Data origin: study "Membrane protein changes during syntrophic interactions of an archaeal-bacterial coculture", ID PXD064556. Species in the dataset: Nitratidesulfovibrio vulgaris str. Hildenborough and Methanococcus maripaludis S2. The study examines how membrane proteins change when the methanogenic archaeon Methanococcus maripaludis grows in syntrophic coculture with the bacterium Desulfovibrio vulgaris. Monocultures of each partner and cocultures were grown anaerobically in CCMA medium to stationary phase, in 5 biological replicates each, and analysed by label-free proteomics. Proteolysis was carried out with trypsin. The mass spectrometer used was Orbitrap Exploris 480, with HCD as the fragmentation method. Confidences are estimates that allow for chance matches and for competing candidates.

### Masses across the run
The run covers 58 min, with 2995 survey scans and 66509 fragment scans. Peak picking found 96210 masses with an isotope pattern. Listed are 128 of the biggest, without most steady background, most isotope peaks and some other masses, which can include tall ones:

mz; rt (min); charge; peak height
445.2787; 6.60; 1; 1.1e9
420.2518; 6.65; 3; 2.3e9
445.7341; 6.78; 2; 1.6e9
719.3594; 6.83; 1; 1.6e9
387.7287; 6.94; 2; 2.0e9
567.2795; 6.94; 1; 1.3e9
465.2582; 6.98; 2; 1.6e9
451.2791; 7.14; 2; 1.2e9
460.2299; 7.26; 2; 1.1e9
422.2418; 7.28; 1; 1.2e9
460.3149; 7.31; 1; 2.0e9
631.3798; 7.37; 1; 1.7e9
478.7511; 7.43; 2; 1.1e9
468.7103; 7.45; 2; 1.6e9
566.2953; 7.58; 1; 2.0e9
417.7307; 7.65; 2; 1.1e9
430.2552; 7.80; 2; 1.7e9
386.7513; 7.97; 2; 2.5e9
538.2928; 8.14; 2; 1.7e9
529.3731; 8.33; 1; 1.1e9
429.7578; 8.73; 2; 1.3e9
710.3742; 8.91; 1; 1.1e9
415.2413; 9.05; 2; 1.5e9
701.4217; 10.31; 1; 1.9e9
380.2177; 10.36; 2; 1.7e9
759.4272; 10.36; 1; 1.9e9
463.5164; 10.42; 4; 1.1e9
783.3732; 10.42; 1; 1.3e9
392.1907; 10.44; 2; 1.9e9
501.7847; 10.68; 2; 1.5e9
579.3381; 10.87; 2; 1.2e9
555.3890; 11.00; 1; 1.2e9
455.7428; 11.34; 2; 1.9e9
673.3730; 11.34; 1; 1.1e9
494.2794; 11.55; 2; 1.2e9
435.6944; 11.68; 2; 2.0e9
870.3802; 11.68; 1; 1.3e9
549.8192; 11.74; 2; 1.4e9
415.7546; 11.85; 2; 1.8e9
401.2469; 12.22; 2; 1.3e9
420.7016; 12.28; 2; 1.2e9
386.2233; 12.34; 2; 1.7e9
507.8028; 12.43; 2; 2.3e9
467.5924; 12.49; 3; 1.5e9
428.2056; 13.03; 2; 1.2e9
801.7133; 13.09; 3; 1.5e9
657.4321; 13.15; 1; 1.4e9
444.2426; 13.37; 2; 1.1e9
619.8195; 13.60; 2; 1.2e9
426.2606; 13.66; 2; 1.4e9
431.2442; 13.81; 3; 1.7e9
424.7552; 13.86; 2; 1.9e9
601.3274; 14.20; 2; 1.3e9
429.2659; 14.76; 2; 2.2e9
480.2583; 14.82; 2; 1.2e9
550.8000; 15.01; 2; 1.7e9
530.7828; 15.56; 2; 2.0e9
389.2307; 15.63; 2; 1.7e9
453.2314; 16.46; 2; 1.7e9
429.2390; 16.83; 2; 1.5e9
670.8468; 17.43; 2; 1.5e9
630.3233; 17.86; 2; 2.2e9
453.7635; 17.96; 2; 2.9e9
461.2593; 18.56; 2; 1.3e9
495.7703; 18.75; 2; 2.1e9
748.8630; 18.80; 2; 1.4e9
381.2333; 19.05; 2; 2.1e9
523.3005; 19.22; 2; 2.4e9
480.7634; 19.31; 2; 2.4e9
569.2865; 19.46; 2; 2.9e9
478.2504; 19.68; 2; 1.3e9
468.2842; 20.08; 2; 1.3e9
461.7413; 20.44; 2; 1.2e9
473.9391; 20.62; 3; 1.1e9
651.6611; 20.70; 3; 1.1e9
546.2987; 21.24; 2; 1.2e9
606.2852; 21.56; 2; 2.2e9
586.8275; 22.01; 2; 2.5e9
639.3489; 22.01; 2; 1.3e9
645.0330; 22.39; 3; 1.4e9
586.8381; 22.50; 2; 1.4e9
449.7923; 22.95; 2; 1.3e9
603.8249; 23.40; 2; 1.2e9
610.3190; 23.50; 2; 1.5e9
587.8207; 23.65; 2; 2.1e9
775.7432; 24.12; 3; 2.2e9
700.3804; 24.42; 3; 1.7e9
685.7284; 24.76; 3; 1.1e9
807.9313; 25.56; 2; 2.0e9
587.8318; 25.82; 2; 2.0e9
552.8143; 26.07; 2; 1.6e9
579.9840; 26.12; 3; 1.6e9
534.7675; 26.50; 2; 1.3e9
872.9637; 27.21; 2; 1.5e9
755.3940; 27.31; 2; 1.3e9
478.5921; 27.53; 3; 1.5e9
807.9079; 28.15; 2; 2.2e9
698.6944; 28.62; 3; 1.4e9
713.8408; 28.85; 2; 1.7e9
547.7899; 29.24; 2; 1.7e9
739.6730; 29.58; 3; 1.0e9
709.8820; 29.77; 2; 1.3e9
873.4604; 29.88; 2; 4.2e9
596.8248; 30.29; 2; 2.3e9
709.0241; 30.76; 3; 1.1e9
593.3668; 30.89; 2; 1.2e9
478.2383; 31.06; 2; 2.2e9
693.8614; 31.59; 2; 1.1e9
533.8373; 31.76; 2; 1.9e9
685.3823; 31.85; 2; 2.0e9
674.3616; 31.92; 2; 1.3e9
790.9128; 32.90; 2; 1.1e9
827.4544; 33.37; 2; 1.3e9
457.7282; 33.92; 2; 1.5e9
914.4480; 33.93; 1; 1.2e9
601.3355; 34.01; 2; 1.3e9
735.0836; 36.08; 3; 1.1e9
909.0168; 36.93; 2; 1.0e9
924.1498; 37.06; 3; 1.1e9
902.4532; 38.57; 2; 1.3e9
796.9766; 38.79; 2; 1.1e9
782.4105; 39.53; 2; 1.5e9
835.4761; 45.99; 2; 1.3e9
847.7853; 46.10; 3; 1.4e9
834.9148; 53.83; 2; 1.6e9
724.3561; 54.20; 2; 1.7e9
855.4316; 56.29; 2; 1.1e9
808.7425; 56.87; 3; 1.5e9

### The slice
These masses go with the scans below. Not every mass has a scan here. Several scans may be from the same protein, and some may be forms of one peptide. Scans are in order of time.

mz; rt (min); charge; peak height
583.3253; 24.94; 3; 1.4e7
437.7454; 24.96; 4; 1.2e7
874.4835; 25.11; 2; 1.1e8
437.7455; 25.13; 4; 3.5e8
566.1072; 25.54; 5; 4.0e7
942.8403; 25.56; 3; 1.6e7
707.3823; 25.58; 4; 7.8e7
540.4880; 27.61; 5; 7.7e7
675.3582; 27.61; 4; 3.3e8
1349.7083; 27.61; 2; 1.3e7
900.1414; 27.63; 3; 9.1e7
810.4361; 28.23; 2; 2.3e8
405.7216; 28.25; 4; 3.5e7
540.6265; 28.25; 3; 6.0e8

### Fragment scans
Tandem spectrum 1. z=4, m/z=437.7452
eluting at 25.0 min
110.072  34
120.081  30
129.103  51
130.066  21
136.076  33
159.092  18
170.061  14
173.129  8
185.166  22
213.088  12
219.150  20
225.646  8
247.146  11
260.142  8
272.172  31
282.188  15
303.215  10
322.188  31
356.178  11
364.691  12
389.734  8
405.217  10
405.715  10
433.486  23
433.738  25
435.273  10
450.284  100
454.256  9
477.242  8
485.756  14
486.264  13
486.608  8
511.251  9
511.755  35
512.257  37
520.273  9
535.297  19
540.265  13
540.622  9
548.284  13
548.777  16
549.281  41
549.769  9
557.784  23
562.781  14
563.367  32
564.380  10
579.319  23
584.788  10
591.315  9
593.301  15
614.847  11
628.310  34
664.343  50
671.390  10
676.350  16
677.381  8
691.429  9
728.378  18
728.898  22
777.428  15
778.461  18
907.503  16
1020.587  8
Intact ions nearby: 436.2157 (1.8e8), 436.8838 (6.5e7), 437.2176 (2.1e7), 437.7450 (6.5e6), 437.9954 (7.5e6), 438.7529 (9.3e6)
Peak assignments: -
Potential peptides: no confident match

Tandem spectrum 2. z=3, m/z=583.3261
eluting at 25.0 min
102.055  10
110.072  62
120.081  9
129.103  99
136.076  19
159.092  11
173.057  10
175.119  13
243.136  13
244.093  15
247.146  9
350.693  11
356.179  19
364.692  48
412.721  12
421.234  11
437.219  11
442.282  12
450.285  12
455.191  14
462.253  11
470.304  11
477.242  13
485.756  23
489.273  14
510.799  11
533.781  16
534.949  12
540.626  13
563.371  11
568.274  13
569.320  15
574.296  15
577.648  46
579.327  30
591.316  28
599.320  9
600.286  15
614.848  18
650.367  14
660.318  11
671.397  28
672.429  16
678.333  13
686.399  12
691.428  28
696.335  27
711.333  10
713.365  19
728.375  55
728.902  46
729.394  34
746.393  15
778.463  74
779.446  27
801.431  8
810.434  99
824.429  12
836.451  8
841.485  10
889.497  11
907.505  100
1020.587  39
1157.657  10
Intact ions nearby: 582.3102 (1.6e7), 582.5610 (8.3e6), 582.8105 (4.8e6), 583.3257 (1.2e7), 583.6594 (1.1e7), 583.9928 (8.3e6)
Peak assignments: -
Potential peptides: unassigned

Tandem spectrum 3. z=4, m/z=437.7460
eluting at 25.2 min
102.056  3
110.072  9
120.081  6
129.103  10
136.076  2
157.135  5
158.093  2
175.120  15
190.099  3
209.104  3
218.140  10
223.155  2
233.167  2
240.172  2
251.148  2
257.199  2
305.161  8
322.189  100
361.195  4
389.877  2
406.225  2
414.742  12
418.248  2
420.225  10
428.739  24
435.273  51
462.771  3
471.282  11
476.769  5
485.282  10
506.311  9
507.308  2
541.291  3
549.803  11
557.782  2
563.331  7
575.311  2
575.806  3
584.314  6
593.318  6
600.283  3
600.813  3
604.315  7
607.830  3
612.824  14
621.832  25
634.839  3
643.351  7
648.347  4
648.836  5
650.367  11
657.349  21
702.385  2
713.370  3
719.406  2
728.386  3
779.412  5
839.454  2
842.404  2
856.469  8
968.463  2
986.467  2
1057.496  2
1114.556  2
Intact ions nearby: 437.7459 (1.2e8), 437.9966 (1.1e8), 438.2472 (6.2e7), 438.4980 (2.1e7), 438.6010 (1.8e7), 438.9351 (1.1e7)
Peak assignments: 102.06 -> imm. E; 110.07 -> imm. H; 120.08 -> imm. F; 129.10 -> b(2)++; 136.08 -> imm. Y; 158.09 -> y(1)-NH3; 175.12 -> y(1); 209.10 -> int AH; 218.14 -> y(3)++; 240.17 -> b(2)-NH3; 257.20 -> b(2); 305.16 -> y(2)-NH3; 322.19 -> y(2); 418.25 -> y(3)-NH3; 420.23 -> b(7)-NH3++; 428.74 -> b(7)++; 435.27 -> y(3); 476.77 -> b(8)-NH3++; 485.28 -> b(8)++; 506.31 -> y(4); 541.29 -> b(9)-NH3++; 549.80 -> b(9)++; 563.33 -> y(5); 584.31 -> b(10)-H2O++; 593.32 -> b(10)++; 612.82 -> b(11)-H2O++; 621.83 -> b(11)++; 648.35 -> b(12)-H2O++; 648.84 -> b(12)-NH3++; 650.37 -> y(6); 657.35 -> b(12)++; 702.39 -> b(6)-NH3; 719.41 -> b(6); 779.41 -> y(7); 856.47 -> b(7)
Potential peptides: {"KKYDLAHIESGAIFR": "99%"}
Protein: Adenylate kinase (adk, Q72AR0, Nitratidesulfovibrio vulgaris)

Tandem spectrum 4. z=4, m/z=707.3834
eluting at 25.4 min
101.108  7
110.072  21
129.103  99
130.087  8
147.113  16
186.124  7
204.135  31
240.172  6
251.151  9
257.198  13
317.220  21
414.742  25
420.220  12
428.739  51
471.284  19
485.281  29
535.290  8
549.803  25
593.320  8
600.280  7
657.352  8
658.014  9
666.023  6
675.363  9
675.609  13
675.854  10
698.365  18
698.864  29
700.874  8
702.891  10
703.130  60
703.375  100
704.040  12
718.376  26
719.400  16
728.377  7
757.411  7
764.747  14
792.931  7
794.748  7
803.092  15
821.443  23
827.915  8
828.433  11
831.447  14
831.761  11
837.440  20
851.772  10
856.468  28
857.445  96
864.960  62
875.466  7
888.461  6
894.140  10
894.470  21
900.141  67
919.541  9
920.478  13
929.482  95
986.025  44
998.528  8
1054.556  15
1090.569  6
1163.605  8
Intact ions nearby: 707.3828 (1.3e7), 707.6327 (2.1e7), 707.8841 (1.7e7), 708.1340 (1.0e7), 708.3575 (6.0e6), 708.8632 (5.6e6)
Against scan 3, the neutral mass is about 1078.55 Da heavier. Shared peaks include scan 3's b(2), b(2)++, b(7), b(7)++, b(8)++, b(9)++, b(10)++ and b(12)++. Shifted by that mass, divided by the ion's charge: that scan's y(3)++ to 757.41 (y(14)++ here).
Peak assignments: 101.11 -> a(1); 110.07 -> imm. H; 129.10 -> b(2)++; 130.09 -> y(1)-NH3; 147.11 -> y(1); 186.12 -> y(2)-H2O; 204.14 -> y(2); 240.17 -> b(2)-NH3; 251.15 -> int HI; 257.20 -> b(2); 317.22 -> y(3); 428.74 -> b(7)++; 485.28 -> b(8)++; 535.29 -> b(4); 549.80 -> b(9)++; 593.32 -> b(10)++; 657.35 -> b(12)++; 666.02 -> b(17)+++; 700.87 -> y(13)++; 703.13 -> precursor-NH3++++; 703.38 -> y(20)+++; 718.38 -> y(8); 757.41 -> y(14)++; 764.75 -> y(22)+++; 792.93 -> y(15)++; 803.09 -> y(23)+++; 821.44 -> y(16)++; 837.44 -> b(23)+++; 856.47 -> b(7); 857.45 -> y(24)+++; 864.96 -> y(17)++; 894.14 -> b(25)+++; 894.47 -> b(25)+++ M+1; 900.14 -> y(25)+++; 920.48 -> y(18)-H2O++; 929.48 -> y(18)++; 986.03 -> y(19)++; 998.53 -> b(17)++; 1054.56 -> y(20)++
Potential peptides: {"KKYDLAHIESGAIFREHIGGGTELGK": "99%"}
Protein: Adenylate kinase (adk, Q72AR0, Nitratidesulfovibrio vulgaris)

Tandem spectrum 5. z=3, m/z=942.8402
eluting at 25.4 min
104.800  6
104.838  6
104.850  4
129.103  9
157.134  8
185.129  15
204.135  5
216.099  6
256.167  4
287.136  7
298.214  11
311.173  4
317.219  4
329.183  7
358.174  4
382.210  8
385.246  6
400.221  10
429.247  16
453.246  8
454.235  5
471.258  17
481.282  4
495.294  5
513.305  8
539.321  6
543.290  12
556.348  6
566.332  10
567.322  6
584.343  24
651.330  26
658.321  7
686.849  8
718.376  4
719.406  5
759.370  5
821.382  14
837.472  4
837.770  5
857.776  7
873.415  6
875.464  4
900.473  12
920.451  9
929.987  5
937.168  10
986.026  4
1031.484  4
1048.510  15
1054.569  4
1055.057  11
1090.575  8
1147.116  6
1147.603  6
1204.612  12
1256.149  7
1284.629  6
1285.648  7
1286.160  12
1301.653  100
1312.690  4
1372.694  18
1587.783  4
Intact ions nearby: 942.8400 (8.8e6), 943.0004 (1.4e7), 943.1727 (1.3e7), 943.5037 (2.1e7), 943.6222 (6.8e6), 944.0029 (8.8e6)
The same neutral mass as scan 4, in a different charge state and at about the same time. Shared peaks include scan 4's b(2)++, y(2), y(3), y(8) and y(19)++.
Peak assignments: 129.10 -> b(2)++; 204.14 -> y(2); 317.22 -> y(3); 718.38 -> y(8); 719.41 -> b(6); 929.99 -> b(16)++; 937.17 -> precursor-NH3+++; 986.03 -> y(19)++; 1055.06 -> b(18)++; 1285.65 -> y(24)++; 1286.16 -> y(24)++ M+1
Potential peptides: {"KKYDLAHIESGAIFREHIGGGTELGK": "90%"}
Protein: Adenylate kinase (adk, Q72AR0, Nitratidesulfovibrio vulgaris)

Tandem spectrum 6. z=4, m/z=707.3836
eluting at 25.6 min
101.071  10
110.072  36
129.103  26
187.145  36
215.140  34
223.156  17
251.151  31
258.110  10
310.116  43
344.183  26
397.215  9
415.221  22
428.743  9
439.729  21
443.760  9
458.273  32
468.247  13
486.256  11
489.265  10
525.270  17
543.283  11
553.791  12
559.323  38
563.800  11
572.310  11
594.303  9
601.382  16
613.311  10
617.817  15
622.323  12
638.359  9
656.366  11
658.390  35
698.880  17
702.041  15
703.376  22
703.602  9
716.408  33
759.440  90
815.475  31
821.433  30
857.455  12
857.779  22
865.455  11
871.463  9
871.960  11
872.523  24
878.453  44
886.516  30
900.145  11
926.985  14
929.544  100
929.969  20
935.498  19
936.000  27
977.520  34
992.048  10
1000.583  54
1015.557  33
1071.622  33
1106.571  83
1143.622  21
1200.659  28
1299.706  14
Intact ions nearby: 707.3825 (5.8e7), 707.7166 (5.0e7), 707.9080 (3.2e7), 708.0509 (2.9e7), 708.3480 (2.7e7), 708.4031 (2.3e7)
Same precursor as scan 4 and at about the same time. Recurring here: that scan's b(2)++, b(7)++, y(16)++, y(20)+++, y(24)+++ and y(25)+++.
Peak assignments: 110.07 -> imm. H; 129.10 -> b(2)++; 428.74 -> b(7)++; 613.31 -> b(11)-NH3++; 703.38 -> y(20)+++; 821.43 -> y(16)++; 857.46 -> y(24)+++; 900.15 -> y(25)+++; 977.52 -> y(19)-NH3++
Potential peptides: {"KKYDLAHIESGAIFREHIGGGTELGK": "60%"}
Protein: Adenylate kinase (adk, Q72AR0, Nitratidesulfovibrio vulgaris), if the peptide is right
Likely interfering peptide: HLQSQNIGVQEAVDNALRK/3 at m/z 707.38, with 251.15 -> b(2); 594.30 -> b(5); 601.38 -> y(5); 716.41 -> y(6); 878.45 -> b(8); 886.52 -> y(8); 1143.62 -> y(10)

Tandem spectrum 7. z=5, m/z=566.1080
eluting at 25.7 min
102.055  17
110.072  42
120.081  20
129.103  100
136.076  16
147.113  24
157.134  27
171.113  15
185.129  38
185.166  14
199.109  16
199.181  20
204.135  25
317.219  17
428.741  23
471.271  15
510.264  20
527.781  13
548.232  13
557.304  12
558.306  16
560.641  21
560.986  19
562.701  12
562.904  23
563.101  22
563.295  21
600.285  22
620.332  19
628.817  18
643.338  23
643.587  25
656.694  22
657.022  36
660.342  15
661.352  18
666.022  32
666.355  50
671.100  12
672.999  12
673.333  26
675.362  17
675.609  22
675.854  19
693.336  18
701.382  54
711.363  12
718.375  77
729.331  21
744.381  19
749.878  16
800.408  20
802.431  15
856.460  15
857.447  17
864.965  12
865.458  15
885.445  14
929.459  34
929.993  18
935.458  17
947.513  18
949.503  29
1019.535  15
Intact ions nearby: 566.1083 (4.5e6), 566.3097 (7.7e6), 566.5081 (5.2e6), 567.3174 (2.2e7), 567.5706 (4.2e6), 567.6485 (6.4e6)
The same neutral mass as scan 4, at another charge and at about the same time. Recurring here: scan 4's b(7)++, b(17)+++, y(1), y(2), y(3), y(8), y(17)++ and y(24)+++.
Peak assignments: 102.06 -> imm. E; 110.07 -> imm. H; 120.08 -> imm. F; 129.10 -> b(2)++; 136.08 -> imm. Y; 147.11 -> y(1); 204.14 -> y(2); 317.22 -> y(3); 428.74 -> b(7)++; 562.70 -> precursor-NH3^5; 562.90 -> precursor-NH3^5 M+1; 563.10 -> precursor-NH3^5 M+2; 620.33 -> b(16)+++; 643.34 -> y(7)-H2O; 661.35 -> y(7); 666.02 -> b(17)+++; 666.36 -> b(17)+++ M+1; 718.38 -> y(8); 856.46 -> b(7); 857.45 -> y(24)+++; 864.97 -> y(17)++; 865.46 -> b(15)++; 929.46 -> y(18)++; 929.99 -> b(16)++
Potential peptides: {"KKYDLAHIESGAIFREHIGGGTELGK": "90%"}
Protein: Adenylate kinase (adk, Q72AR0, Nitratidesulfovibrio vulgaris)

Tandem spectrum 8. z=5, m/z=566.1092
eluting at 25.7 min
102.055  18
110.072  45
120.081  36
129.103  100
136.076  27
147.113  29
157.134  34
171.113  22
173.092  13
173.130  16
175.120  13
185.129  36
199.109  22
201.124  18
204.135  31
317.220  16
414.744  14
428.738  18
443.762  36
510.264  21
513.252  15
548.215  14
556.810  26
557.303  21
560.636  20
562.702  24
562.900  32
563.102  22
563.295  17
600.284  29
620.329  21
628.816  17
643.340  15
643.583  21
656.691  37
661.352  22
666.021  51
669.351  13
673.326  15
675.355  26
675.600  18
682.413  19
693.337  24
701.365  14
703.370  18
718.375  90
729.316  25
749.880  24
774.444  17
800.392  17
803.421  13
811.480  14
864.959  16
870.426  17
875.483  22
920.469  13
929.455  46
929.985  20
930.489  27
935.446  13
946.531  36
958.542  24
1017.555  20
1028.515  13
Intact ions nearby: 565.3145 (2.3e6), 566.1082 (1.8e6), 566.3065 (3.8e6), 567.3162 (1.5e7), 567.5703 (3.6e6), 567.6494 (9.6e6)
The same neutral mass as scan 4, at another charge and at about the same time. The peaks in common include that scan's b(7)++, b(17)+++, y(1), y(2), y(3), y(8), y(17)++ and y(20)+++.
Peak assignments: 102.06 -> imm. E; 110.07 -> imm. H; 120.08 -> imm. F; 129.10 -> b(2)++; 136.08 -> imm. Y; 147.11 -> y(1); 204.14 -> y(2); 317.22 -> y(3); 428.74 -> b(7)++; 562.70 -> precursor-NH3^5; 562.90 -> precursor-NH3^5 M+1; 563.10 -> precursor-NH3^5 M+2; 620.33 -> b(16)+++; 643.34 -> y(7)-H2O; 661.35 -> y(7); 666.02 -> b(17)+++; 703.37 -> y(20)+++; 718.38 -> y(8); 864.96 -> y(17)++; 920.47 -> y(18)-H2O++
Potential peptides: {"KKYDLAHIESGAIFREHIGGGTELGK": "90%"}
Protein: Adenylate kinase (adk, Q72AR0, Nitratidesulfovibrio vulgaris)

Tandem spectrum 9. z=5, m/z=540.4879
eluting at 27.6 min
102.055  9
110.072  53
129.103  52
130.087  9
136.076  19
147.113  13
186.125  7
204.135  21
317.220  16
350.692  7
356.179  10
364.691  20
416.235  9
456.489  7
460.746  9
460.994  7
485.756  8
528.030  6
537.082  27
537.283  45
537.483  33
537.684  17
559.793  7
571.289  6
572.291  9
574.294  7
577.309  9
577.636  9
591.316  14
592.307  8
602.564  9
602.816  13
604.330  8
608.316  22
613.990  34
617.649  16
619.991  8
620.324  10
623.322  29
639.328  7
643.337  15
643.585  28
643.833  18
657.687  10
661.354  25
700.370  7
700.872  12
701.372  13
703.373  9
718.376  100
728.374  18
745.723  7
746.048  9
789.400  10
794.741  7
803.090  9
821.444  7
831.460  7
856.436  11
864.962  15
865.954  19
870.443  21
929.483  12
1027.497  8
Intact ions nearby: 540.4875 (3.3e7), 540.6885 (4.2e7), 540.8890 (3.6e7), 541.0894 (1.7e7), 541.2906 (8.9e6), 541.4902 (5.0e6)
Against scan 5, this peptide measures about 128.10 Da lighter. Shared peaks include that scan's y(2), y(3) and y(8). Moved by the same mass, divided by the ion's charge: scan 5's b(6) to 591.32 (b(5) here), b(16)++ to 865.95 (b(15)++ here).
Peak assignments: 102.06 -> imm. E; 110.07 -> imm. H; 129.10 -> y(1)-H2O; 130.09 -> y(1)-NH3; 136.08 -> imm. Y; 147.11 -> y(1); 186.13 -> y(2)-H2O; 204.14 -> y(2); 317.22 -> y(3); 356.18 -> b(6)-NH3++; 364.69 -> b(6)++; 416.24 -> y(9)++; 485.76 -> b(8)++; 537.08 -> precursor-NH3^5; 537.28 -> precursor-NH3^5 M+1; 537.48 -> precursor-NH3^5 M+2; 537.68 -> precursor-NH3^5 M+3; 574.29 -> b(5)-NH3; 577.64 -> b(15)+++; 591.32 -> b(5); 604.33 -> y(6); 619.99 -> y(18)+++; 620.32 -> y(18)+++ M+1; 623.32 -> b(16)+++; 643.34 -> y(7)-H2O; 657.69 -> y(19)+++; 661.35 -> y(7); 700.37 -> y(8)-H2O; 700.87 -> y(13)++; 701.37 -> y(13)++ M+1; 703.37 -> y(20)+++; 718.38 -> y(8); 728.37 -> b(6); 794.74 -> b(22)+++; 803.09 -> y(23)+++; 821.44 -> y(16)++; 831.46 -> y(9); 856.44 -> y(17)-NH3++; 864.96 -> y(17)++; 865.95 -> b(15)++; 929.48 -> y(18)++
Potential peptides: {"KYDLAHIESGAIFREHIGGGTELGK": "99%"}
Protein: Adenylate kinase (adk, Q72AR0, Nitratidesulfovibrio vulgaris)

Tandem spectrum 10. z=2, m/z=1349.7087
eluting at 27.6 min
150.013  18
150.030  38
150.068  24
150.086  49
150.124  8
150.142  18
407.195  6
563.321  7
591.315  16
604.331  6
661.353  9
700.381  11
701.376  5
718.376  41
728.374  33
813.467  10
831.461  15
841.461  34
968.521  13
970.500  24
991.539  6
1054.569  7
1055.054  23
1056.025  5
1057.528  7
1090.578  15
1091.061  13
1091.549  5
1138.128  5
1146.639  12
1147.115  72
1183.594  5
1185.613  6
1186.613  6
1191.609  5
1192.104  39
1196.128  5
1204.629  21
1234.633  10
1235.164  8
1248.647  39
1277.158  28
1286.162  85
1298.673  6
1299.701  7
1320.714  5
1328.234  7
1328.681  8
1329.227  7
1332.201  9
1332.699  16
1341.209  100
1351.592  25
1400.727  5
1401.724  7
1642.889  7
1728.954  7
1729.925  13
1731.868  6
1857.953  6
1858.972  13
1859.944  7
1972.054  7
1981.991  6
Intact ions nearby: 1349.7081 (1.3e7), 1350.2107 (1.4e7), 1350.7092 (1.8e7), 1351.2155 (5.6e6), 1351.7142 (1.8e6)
The same neutral mass as scan 9, at another charge and at about the same time. The peaks in common include that scan's b(5), b(6), y(6), y(7), y(8) and y(9).
Peak assignments: 407.20 -> b(3); 563.32 -> a(5); 591.32 -> b(5); 604.33 -> y(6); 661.35 -> y(7); 700.38 -> a(6); 718.38 -> y(8); 728.37 -> b(6); 813.47 -> a(7); 831.46 -> y(9); 841.46 -> b(7); 968.52 -> y(10); 970.50 -> b(8); 1057.53 -> b(9); 1191.61 -> b(22)++; 1277.16 -> y(24)-NH3++; 1298.67 -> b(12); 1341.21 -> precursor-NH3++; 1400.73 -> y(13); 1401.72 -> y(13) M+1; 1857.95 -> y(18)
Potential peptides: {"KYDLAHIESGAIFREHIGGGTELGK": "99%"}
Protein: Adenylate kinase (adk, Q72AR0, Nitratidesulfovibrio vulgaris)

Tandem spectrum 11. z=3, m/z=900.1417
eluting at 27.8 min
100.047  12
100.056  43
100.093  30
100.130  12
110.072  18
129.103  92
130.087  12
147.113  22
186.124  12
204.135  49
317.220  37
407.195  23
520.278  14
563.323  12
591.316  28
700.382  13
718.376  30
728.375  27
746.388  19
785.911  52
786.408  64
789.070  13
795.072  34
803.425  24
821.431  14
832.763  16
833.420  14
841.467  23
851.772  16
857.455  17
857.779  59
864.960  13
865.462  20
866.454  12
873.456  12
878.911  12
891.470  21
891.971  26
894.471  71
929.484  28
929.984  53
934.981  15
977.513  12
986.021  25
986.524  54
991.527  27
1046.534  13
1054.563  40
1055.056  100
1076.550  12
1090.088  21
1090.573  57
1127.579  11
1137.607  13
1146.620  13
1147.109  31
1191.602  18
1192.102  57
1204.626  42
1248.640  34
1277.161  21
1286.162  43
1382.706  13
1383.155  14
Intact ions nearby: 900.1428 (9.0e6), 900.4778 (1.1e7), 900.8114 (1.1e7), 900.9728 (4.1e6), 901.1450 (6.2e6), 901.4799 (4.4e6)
Same neutral mass as scan 9, in a different charge state and at about the same time. The peaks in common include that scan's b(5), b(6), y(1), y(2), y(3), y(8), y(17)++ and y(18)++.
Peak assignments: 110.07 -> imm. H; 129.10 -> y(1)-H2O; 130.09 -> y(1)-NH3; 147.11 -> y(1); 186.12 -> y(2)-H2O; 204.14 -> y(2); 317.22 -> y(3); 407.20 -> b(3); 520.28 -> b(4); 563.32 -> a(5); 591.32 -> b(5); 700.38 -> a(6); 718.38 -> y(8); 728.38 -> b(6); 841.47 -> b(7); 864.96 -> y(17)++; 865.46 -> y(17)++ M+1; 894.47 -> precursor-NH3+++; 929.48 -> y(18)++; 929.98 -> y(18)++ M+1; 977.51 -> y(19)-NH3++; 986.02 -> y(19)++; 986.52 -> y(19)++ M+1; 1054.56 -> y(20)++; 1076.55 -> b(20)++; 1137.61 -> y(22)-H2O++; 1146.62 -> y(22)++; 1191.60 -> b(22)++; 1277.16 -> y(24)-NH3++; 1382.71 -> y(13)-H2O
Potential peptides: {"KYDLAHIESGAIFREHIGGGTELGK": "99%"}
Protein: Adenylate kinase (adk, Q72AR0, Nitratidesulfovibrio vulgaris)

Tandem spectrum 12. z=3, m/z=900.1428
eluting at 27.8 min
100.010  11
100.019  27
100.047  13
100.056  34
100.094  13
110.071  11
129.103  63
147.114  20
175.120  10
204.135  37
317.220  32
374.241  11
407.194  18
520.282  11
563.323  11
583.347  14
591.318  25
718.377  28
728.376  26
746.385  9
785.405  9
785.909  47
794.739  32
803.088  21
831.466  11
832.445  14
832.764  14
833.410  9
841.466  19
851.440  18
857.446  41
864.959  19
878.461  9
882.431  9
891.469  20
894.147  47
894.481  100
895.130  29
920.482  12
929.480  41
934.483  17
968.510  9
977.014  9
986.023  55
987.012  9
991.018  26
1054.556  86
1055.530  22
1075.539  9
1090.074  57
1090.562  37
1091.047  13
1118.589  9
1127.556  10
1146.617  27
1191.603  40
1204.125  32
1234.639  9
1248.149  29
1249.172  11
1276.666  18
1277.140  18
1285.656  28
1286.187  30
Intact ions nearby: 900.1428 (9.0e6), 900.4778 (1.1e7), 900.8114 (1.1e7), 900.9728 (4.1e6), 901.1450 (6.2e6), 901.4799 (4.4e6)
Same precursor as scan 11 and at about the same time. Recurring here: scan 11's y(2), y(3), y(8), y(17)++, y(18)++, y(19)++, y(20)++ and y(22)++.
Peak assignments: 110.07 -> imm. H; 129.10 -> y(1)-H2O; 147.11 -> y(1); 204.14 -> y(2); 317.22 -> y(3); 407.19 -> b(3); 520.28 -> b(4); 563.32 -> a(5); 591.32 -> b(5); 718.38 -> y(8); 728.38 -> b(6); 803.09 -> y(23)+++; 831.47 -> y(9); 841.47 -> b(7); 857.45 -> b(15)-NH3++; 864.96 -> y(17)++; 894.15 -> precursor-H2O+++; 894.48 -> precursor-H2O+++ M+1; 920.48 -> y(18)-H2O++; 929.48 -> y(18)++; 934.48 -> b(16)++; 968.51 -> y(10); 977.01 -> y(19)-H2O++; 986.02 -> y(19)++; 991.02 -> b(17)++; 1054.56 -> y(20)++; 1090.07 -> y(21)++; 1146.62 -> y(22)++; 1191.60 -> b(22)++; 1204.13 -> y(23)++; 1248.15 -> b(23)++; 1276.67 -> b(24)++; 1277.14 -> y(24)-NH3++; 1285.66 -> y(24)++
Potential peptides: {"KYDLAHIESGAIFREHIGGGTELGK": "99%"}
Protein: Adenylate kinase (adk, Q72AR0, Nitratidesulfovibrio vulgaris)

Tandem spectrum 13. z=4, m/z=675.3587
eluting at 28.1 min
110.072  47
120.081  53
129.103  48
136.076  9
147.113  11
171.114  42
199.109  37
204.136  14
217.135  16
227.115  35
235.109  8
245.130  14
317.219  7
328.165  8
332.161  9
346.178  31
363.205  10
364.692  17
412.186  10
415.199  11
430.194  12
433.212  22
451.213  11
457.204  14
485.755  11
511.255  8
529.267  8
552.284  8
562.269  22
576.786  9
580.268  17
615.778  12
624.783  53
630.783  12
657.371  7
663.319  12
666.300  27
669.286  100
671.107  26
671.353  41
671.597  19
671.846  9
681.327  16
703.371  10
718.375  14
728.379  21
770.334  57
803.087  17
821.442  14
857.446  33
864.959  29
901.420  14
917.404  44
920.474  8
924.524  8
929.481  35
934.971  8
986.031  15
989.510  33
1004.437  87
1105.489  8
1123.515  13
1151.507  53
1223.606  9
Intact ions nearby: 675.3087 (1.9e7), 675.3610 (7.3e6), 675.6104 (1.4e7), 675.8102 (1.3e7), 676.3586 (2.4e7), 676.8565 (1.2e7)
Same neutral mass as scan 12, in a different charge state and at about the same time. The peaks in common include scan 12's y(1), y(2), y(3), y(8), y(17)++, y(18)++, y(19)++ and y(23)+++.
Peak assignments: 110.07 -> imm. H; 120.08 -> imm. F; 129.10 -> y(1)-H2O; 136.08 -> imm. Y; 147.11 -> y(1); 204.14 -> y(2); 317.22 -> y(3); 364.69 -> b(6)++; 485.76 -> b(8)++; 529.27 -> b(9)++; 671.11 -> precursor-NH3++++; 671.35 -> precursor-NH3++++ M+1; 703.37 -> y(20)+++; 718.38 -> y(8); 728.38 -> b(6); 803.09 -> y(23)+++; 821.44 -> y(16)++; 857.45 -> y(24)+++; 864.96 -> y(17)++; 920.47 -> y(18)-H2O++; 929.48 -> y(18)++; 986.03 -> y(19)++
Potential peptides: {"KYDLAHIESGAIFREHIGGGTELGK": "90%"}
Protein: Adenylate kinase (adk, Q72AR0, Nitratidesulfovibrio vulgaris)
Likely interfering peptide: TPFSFTPDTEHA/2 at m/z 675.31, with 199.11 -> b(2); 227.12 -> y(2); 346.18 -> b(3); 433.21 -> b(4); 457.20 -> y(4); 669.29 -> y(6); 681.33 -> b(6); 770.33 -> y(7); 917.40 -> y(8); 1004.44 -> y(9); 1151.51 -> y(10)

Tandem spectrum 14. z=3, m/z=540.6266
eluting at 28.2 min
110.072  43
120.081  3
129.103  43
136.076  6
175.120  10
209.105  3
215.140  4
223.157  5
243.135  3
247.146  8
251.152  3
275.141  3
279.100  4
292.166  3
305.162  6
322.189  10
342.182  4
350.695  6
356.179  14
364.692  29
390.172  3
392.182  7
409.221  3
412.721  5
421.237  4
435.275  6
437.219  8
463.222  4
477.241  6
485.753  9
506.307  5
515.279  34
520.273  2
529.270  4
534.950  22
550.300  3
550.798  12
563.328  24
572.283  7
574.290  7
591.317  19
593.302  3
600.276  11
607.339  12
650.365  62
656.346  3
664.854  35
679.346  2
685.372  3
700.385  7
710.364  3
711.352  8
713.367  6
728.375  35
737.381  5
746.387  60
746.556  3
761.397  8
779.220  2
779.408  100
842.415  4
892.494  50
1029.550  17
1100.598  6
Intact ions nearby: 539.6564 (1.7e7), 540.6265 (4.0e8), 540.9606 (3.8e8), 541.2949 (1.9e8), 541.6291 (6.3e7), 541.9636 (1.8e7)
Against scan 3, the neutral mass is about 128.10 Da lighter. Shared peaks include that scan's y(1), y(2), y(3), y(4), y(5), y(6) and y(7). Shifted by that mass, divided by the ion's charge: that scan's b(6) to 591.32 (b(5) here), b(7) to 728.38 (b(6) here), b(7)++ to 364.69 (b(6)++ here), b(8)++ to 421.24 (b(7)++ here), b(9)++ to 485.75 (b(8)++ here).
Peak assignments: 110.07 -> imm. H; 120.08 -> imm. F; 136.08 -> imm. Y; 175.12 -> y(1); 209.11 -> int AH; 215.14 -> int IE-CO; 223.16 -> int HI-CO; 243.14 -> int IE; 251.15 -> int HI; 275.14 -> b(2)-NH3; 279.10 -> int YD; 292.17 -> b(2); 305.16 -> y(2)-NH3; 322.19 -> y(2); 356.18 -> b(6)-NH3++; 364.69 -> b(6)++; 390.17 -> b(3)-NH3; 392.18 -> int YDL; 412.72 -> b(7)-NH3++; 421.24 -> b(7)++; 435.28 -> y(3); 437.22 -> int DLAH; 463.22 -> int YDLA; 477.24 -> b(8)-NH3++; 485.75 -> b(8)++; 506.31 -> y(4); 515.28 -> y(9)++; 520.27 -> b(4); 529.27 -> b(9)++; 534.95 -> precursor-NH3+++; 550.80 -> y(10)++; 563.33 -> y(5); 574.29 -> b(5)-NH3; 591.32 -> b(5); 593.30 -> b(11)++; 607.34 -> y(11)++; 650.37 -> y(6); 656.35 -> y(12)-NH3++; 664.85 -> y(12)++; 700.39 -> a(6); 710.36 -> b(6)-H2O; 711.35 -> b(6)-NH3; 728.38 -> b(6); 737.38 -> y(13)-H2O++; 746.39 -> y(13)++; 761.40 -> y(7)-H2O; 779.41 -> y(7); 892.49 -> y(8); 1029.55 -> y(9); 1100.60 -> y(10)
Potential peptides: {"KYDLAHIESGAIFR": "99%"}
Protein: Adenylate kinase (adk, Q72AR0, Nitratidesulfovibrio vulgaris)

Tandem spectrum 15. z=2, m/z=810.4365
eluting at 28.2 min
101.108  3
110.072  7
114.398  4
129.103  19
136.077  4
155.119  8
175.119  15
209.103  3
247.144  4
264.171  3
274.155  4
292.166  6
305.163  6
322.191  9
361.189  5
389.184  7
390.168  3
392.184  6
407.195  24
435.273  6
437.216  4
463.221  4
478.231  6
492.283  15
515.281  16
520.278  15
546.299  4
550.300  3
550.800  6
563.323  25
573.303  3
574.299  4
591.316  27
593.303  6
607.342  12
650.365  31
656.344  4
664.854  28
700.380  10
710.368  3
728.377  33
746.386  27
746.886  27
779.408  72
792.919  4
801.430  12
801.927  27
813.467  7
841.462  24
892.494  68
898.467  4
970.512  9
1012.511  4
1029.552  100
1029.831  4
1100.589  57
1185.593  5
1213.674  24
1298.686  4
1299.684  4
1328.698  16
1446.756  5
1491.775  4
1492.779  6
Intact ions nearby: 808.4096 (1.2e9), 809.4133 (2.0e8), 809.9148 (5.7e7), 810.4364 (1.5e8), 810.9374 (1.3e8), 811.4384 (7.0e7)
The same neutral mass as scan 14, in a different charge state and at about the same time. Recurring here: scan 14's y(8), y(9), y(9)++, y(10), y(10)++, y(11)++, y(12)++ and y(13)++.
Peak assignments: 101.11 -> a(1); 110.07 -> imm. H; 136.08 -> imm. Y; 175.12 -> y(1); 209.10 -> int AH; 264.17 -> a(2); 274.16 -> b(2)-H2O; 292.17 -> b(2); 305.16 -> y(2)-NH3; 322.19 -> y(2); 389.18 -> b(3)-H2O; 390.17 -> b(3)-NH3; 392.18 -> int YDL; 407.20 -> b(3); 435.27 -> y(3); 437.22 -> int DLAH; 463.22 -> int YDLA; 492.28 -> a(4); 515.28 -> y(9)++; 520.28 -> b(4); 546.30 -> y(5)-NH3; 550.80 -> y(10)++; 563.32 -> a(5); 573.30 -> b(5)-H2O; 591.32 -> b(5); 593.30 -> b(11)++; 607.34 -> y(11)++; 650.37 -> y(6); 656.34 -> y(12)-NH3++; 664.85 -> y(12)++; 700.38 -> a(6); 710.37 -> b(6)-H2O; 728.38 -> b(6); 746.39 -> y(13)++; 746.89 -> y(13)++ M+1; 779.41 -> y(7); 801.43 -> precursor-H2O++; 801.93 -> precursor-NH3++; 813.47 -> a(7); 841.46 -> b(7); 892.49 -> y(8); 970.51 -> b(8); 1029.55 -> y(9); 1100.59 -> y(10); 1185.59 -> b(11); 1213.67 -> y(11); 1298.69 -> b(12); 1299.68 -> b(12) M+1; 1328.70 -> y(12); 1491.78 -> y(13); 1492.78 -> y(13) M+1
Potential peptides: {"KYDLAHIESGAIFR": "99%"}
Protein: Adenylate kinase (adk, Q72AR0, Nitratidesulfovibrio vulgaris)

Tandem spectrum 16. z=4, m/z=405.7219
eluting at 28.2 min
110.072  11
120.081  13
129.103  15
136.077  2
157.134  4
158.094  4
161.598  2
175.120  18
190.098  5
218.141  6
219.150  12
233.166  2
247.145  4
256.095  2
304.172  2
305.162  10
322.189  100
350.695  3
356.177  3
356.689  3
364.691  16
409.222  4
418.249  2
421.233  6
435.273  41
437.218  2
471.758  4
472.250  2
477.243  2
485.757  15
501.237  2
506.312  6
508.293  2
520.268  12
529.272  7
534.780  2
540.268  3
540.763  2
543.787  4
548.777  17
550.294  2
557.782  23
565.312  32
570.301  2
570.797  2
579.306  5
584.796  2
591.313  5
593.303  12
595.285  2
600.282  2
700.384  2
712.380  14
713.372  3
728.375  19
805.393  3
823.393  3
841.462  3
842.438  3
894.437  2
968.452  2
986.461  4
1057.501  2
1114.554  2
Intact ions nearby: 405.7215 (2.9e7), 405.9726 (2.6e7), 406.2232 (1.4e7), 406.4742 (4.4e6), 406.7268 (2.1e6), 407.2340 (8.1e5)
Same neutral mass as scan 15, at another charge and at about the same time. Shared peaks include that scan's b(5), b(6), b(7), b(11)++, y(1), y(2) and y(3).
Peak assignments: 110.07 -> imm. H; 120.08 -> imm. F; 136.08 -> imm. Y; 158.09 -> y(1)-NH3; 161.60 -> y(2)++; 175.12 -> y(1); 218.14 -> y(3)++; 304.17 -> y(11)++++; 305.16 -> y(2)-NH3; 322.19 -> y(2); 356.18 -> b(6)-NH3++; 364.69 -> b(6)++; 418.25 -> y(3)-NH3; 421.23 -> b(7)++; 435.27 -> y(3); 437.22 -> int DLAH; 477.24 -> b(8)-NH3++; 485.76 -> b(8)++; 506.31 -> y(4); 529.27 -> b(9)++; 548.78 -> b(10)-H2O++; 557.78 -> b(10)++; 591.31 -> b(5); 593.30 -> b(11)++; 700.38 -> a(6); 728.38 -> b(6); 841.46 -> b(7); 1114.55 -> b(10)
Potential peptides: {"KYDLAHIESGAIFR": "99%"}
Protein: Adenylate kinase (adk, Q72AR0, Nitratidesulfovibrio vulgaris)

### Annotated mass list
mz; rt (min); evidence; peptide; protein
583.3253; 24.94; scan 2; no label; -
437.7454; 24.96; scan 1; no label; -
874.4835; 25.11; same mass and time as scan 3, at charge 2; KKYDLAHIESGAIFR; adk
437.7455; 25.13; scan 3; KKYDLAHIESGAIFR; adk
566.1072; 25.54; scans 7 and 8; KKYDLAHIESGAIFREHIGGGTELGK; adk
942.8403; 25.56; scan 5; KKYDLAHIESGAIFREHIGGGTELGK; adk
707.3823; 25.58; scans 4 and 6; KKYDLAHIESGAIFREHIGGGTELGK; adk
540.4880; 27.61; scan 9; KYDLAHIESGAIFREHIGGGTELGK; adk
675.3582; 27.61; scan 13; KYDLAHIESGAIFREHIGGGTELGK; adk
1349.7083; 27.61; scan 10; KYDLAHIESGAIFREHIGGGTELGK; adk
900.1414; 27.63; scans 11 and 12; KYDLAHIESGAIFREHIGGGTELGK; adk
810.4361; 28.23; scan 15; KYDLAHIESGAIFR; adk
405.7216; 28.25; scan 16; KYDLAHIESGAIFR; adk
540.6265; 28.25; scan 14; KYDLAHIESGAIFR; adk

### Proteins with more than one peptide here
- Scans 3, 4, 5, 7, 8, 9, 10, 11, 12, 13, 14, 15 and 16: 4 peptides of Adenylate kinase (adk, Q72AR0, Nitratidesulfovibrio vulgaris). These scans cover residues 22-47 of its 223 residues. Scan 6 may belong here too.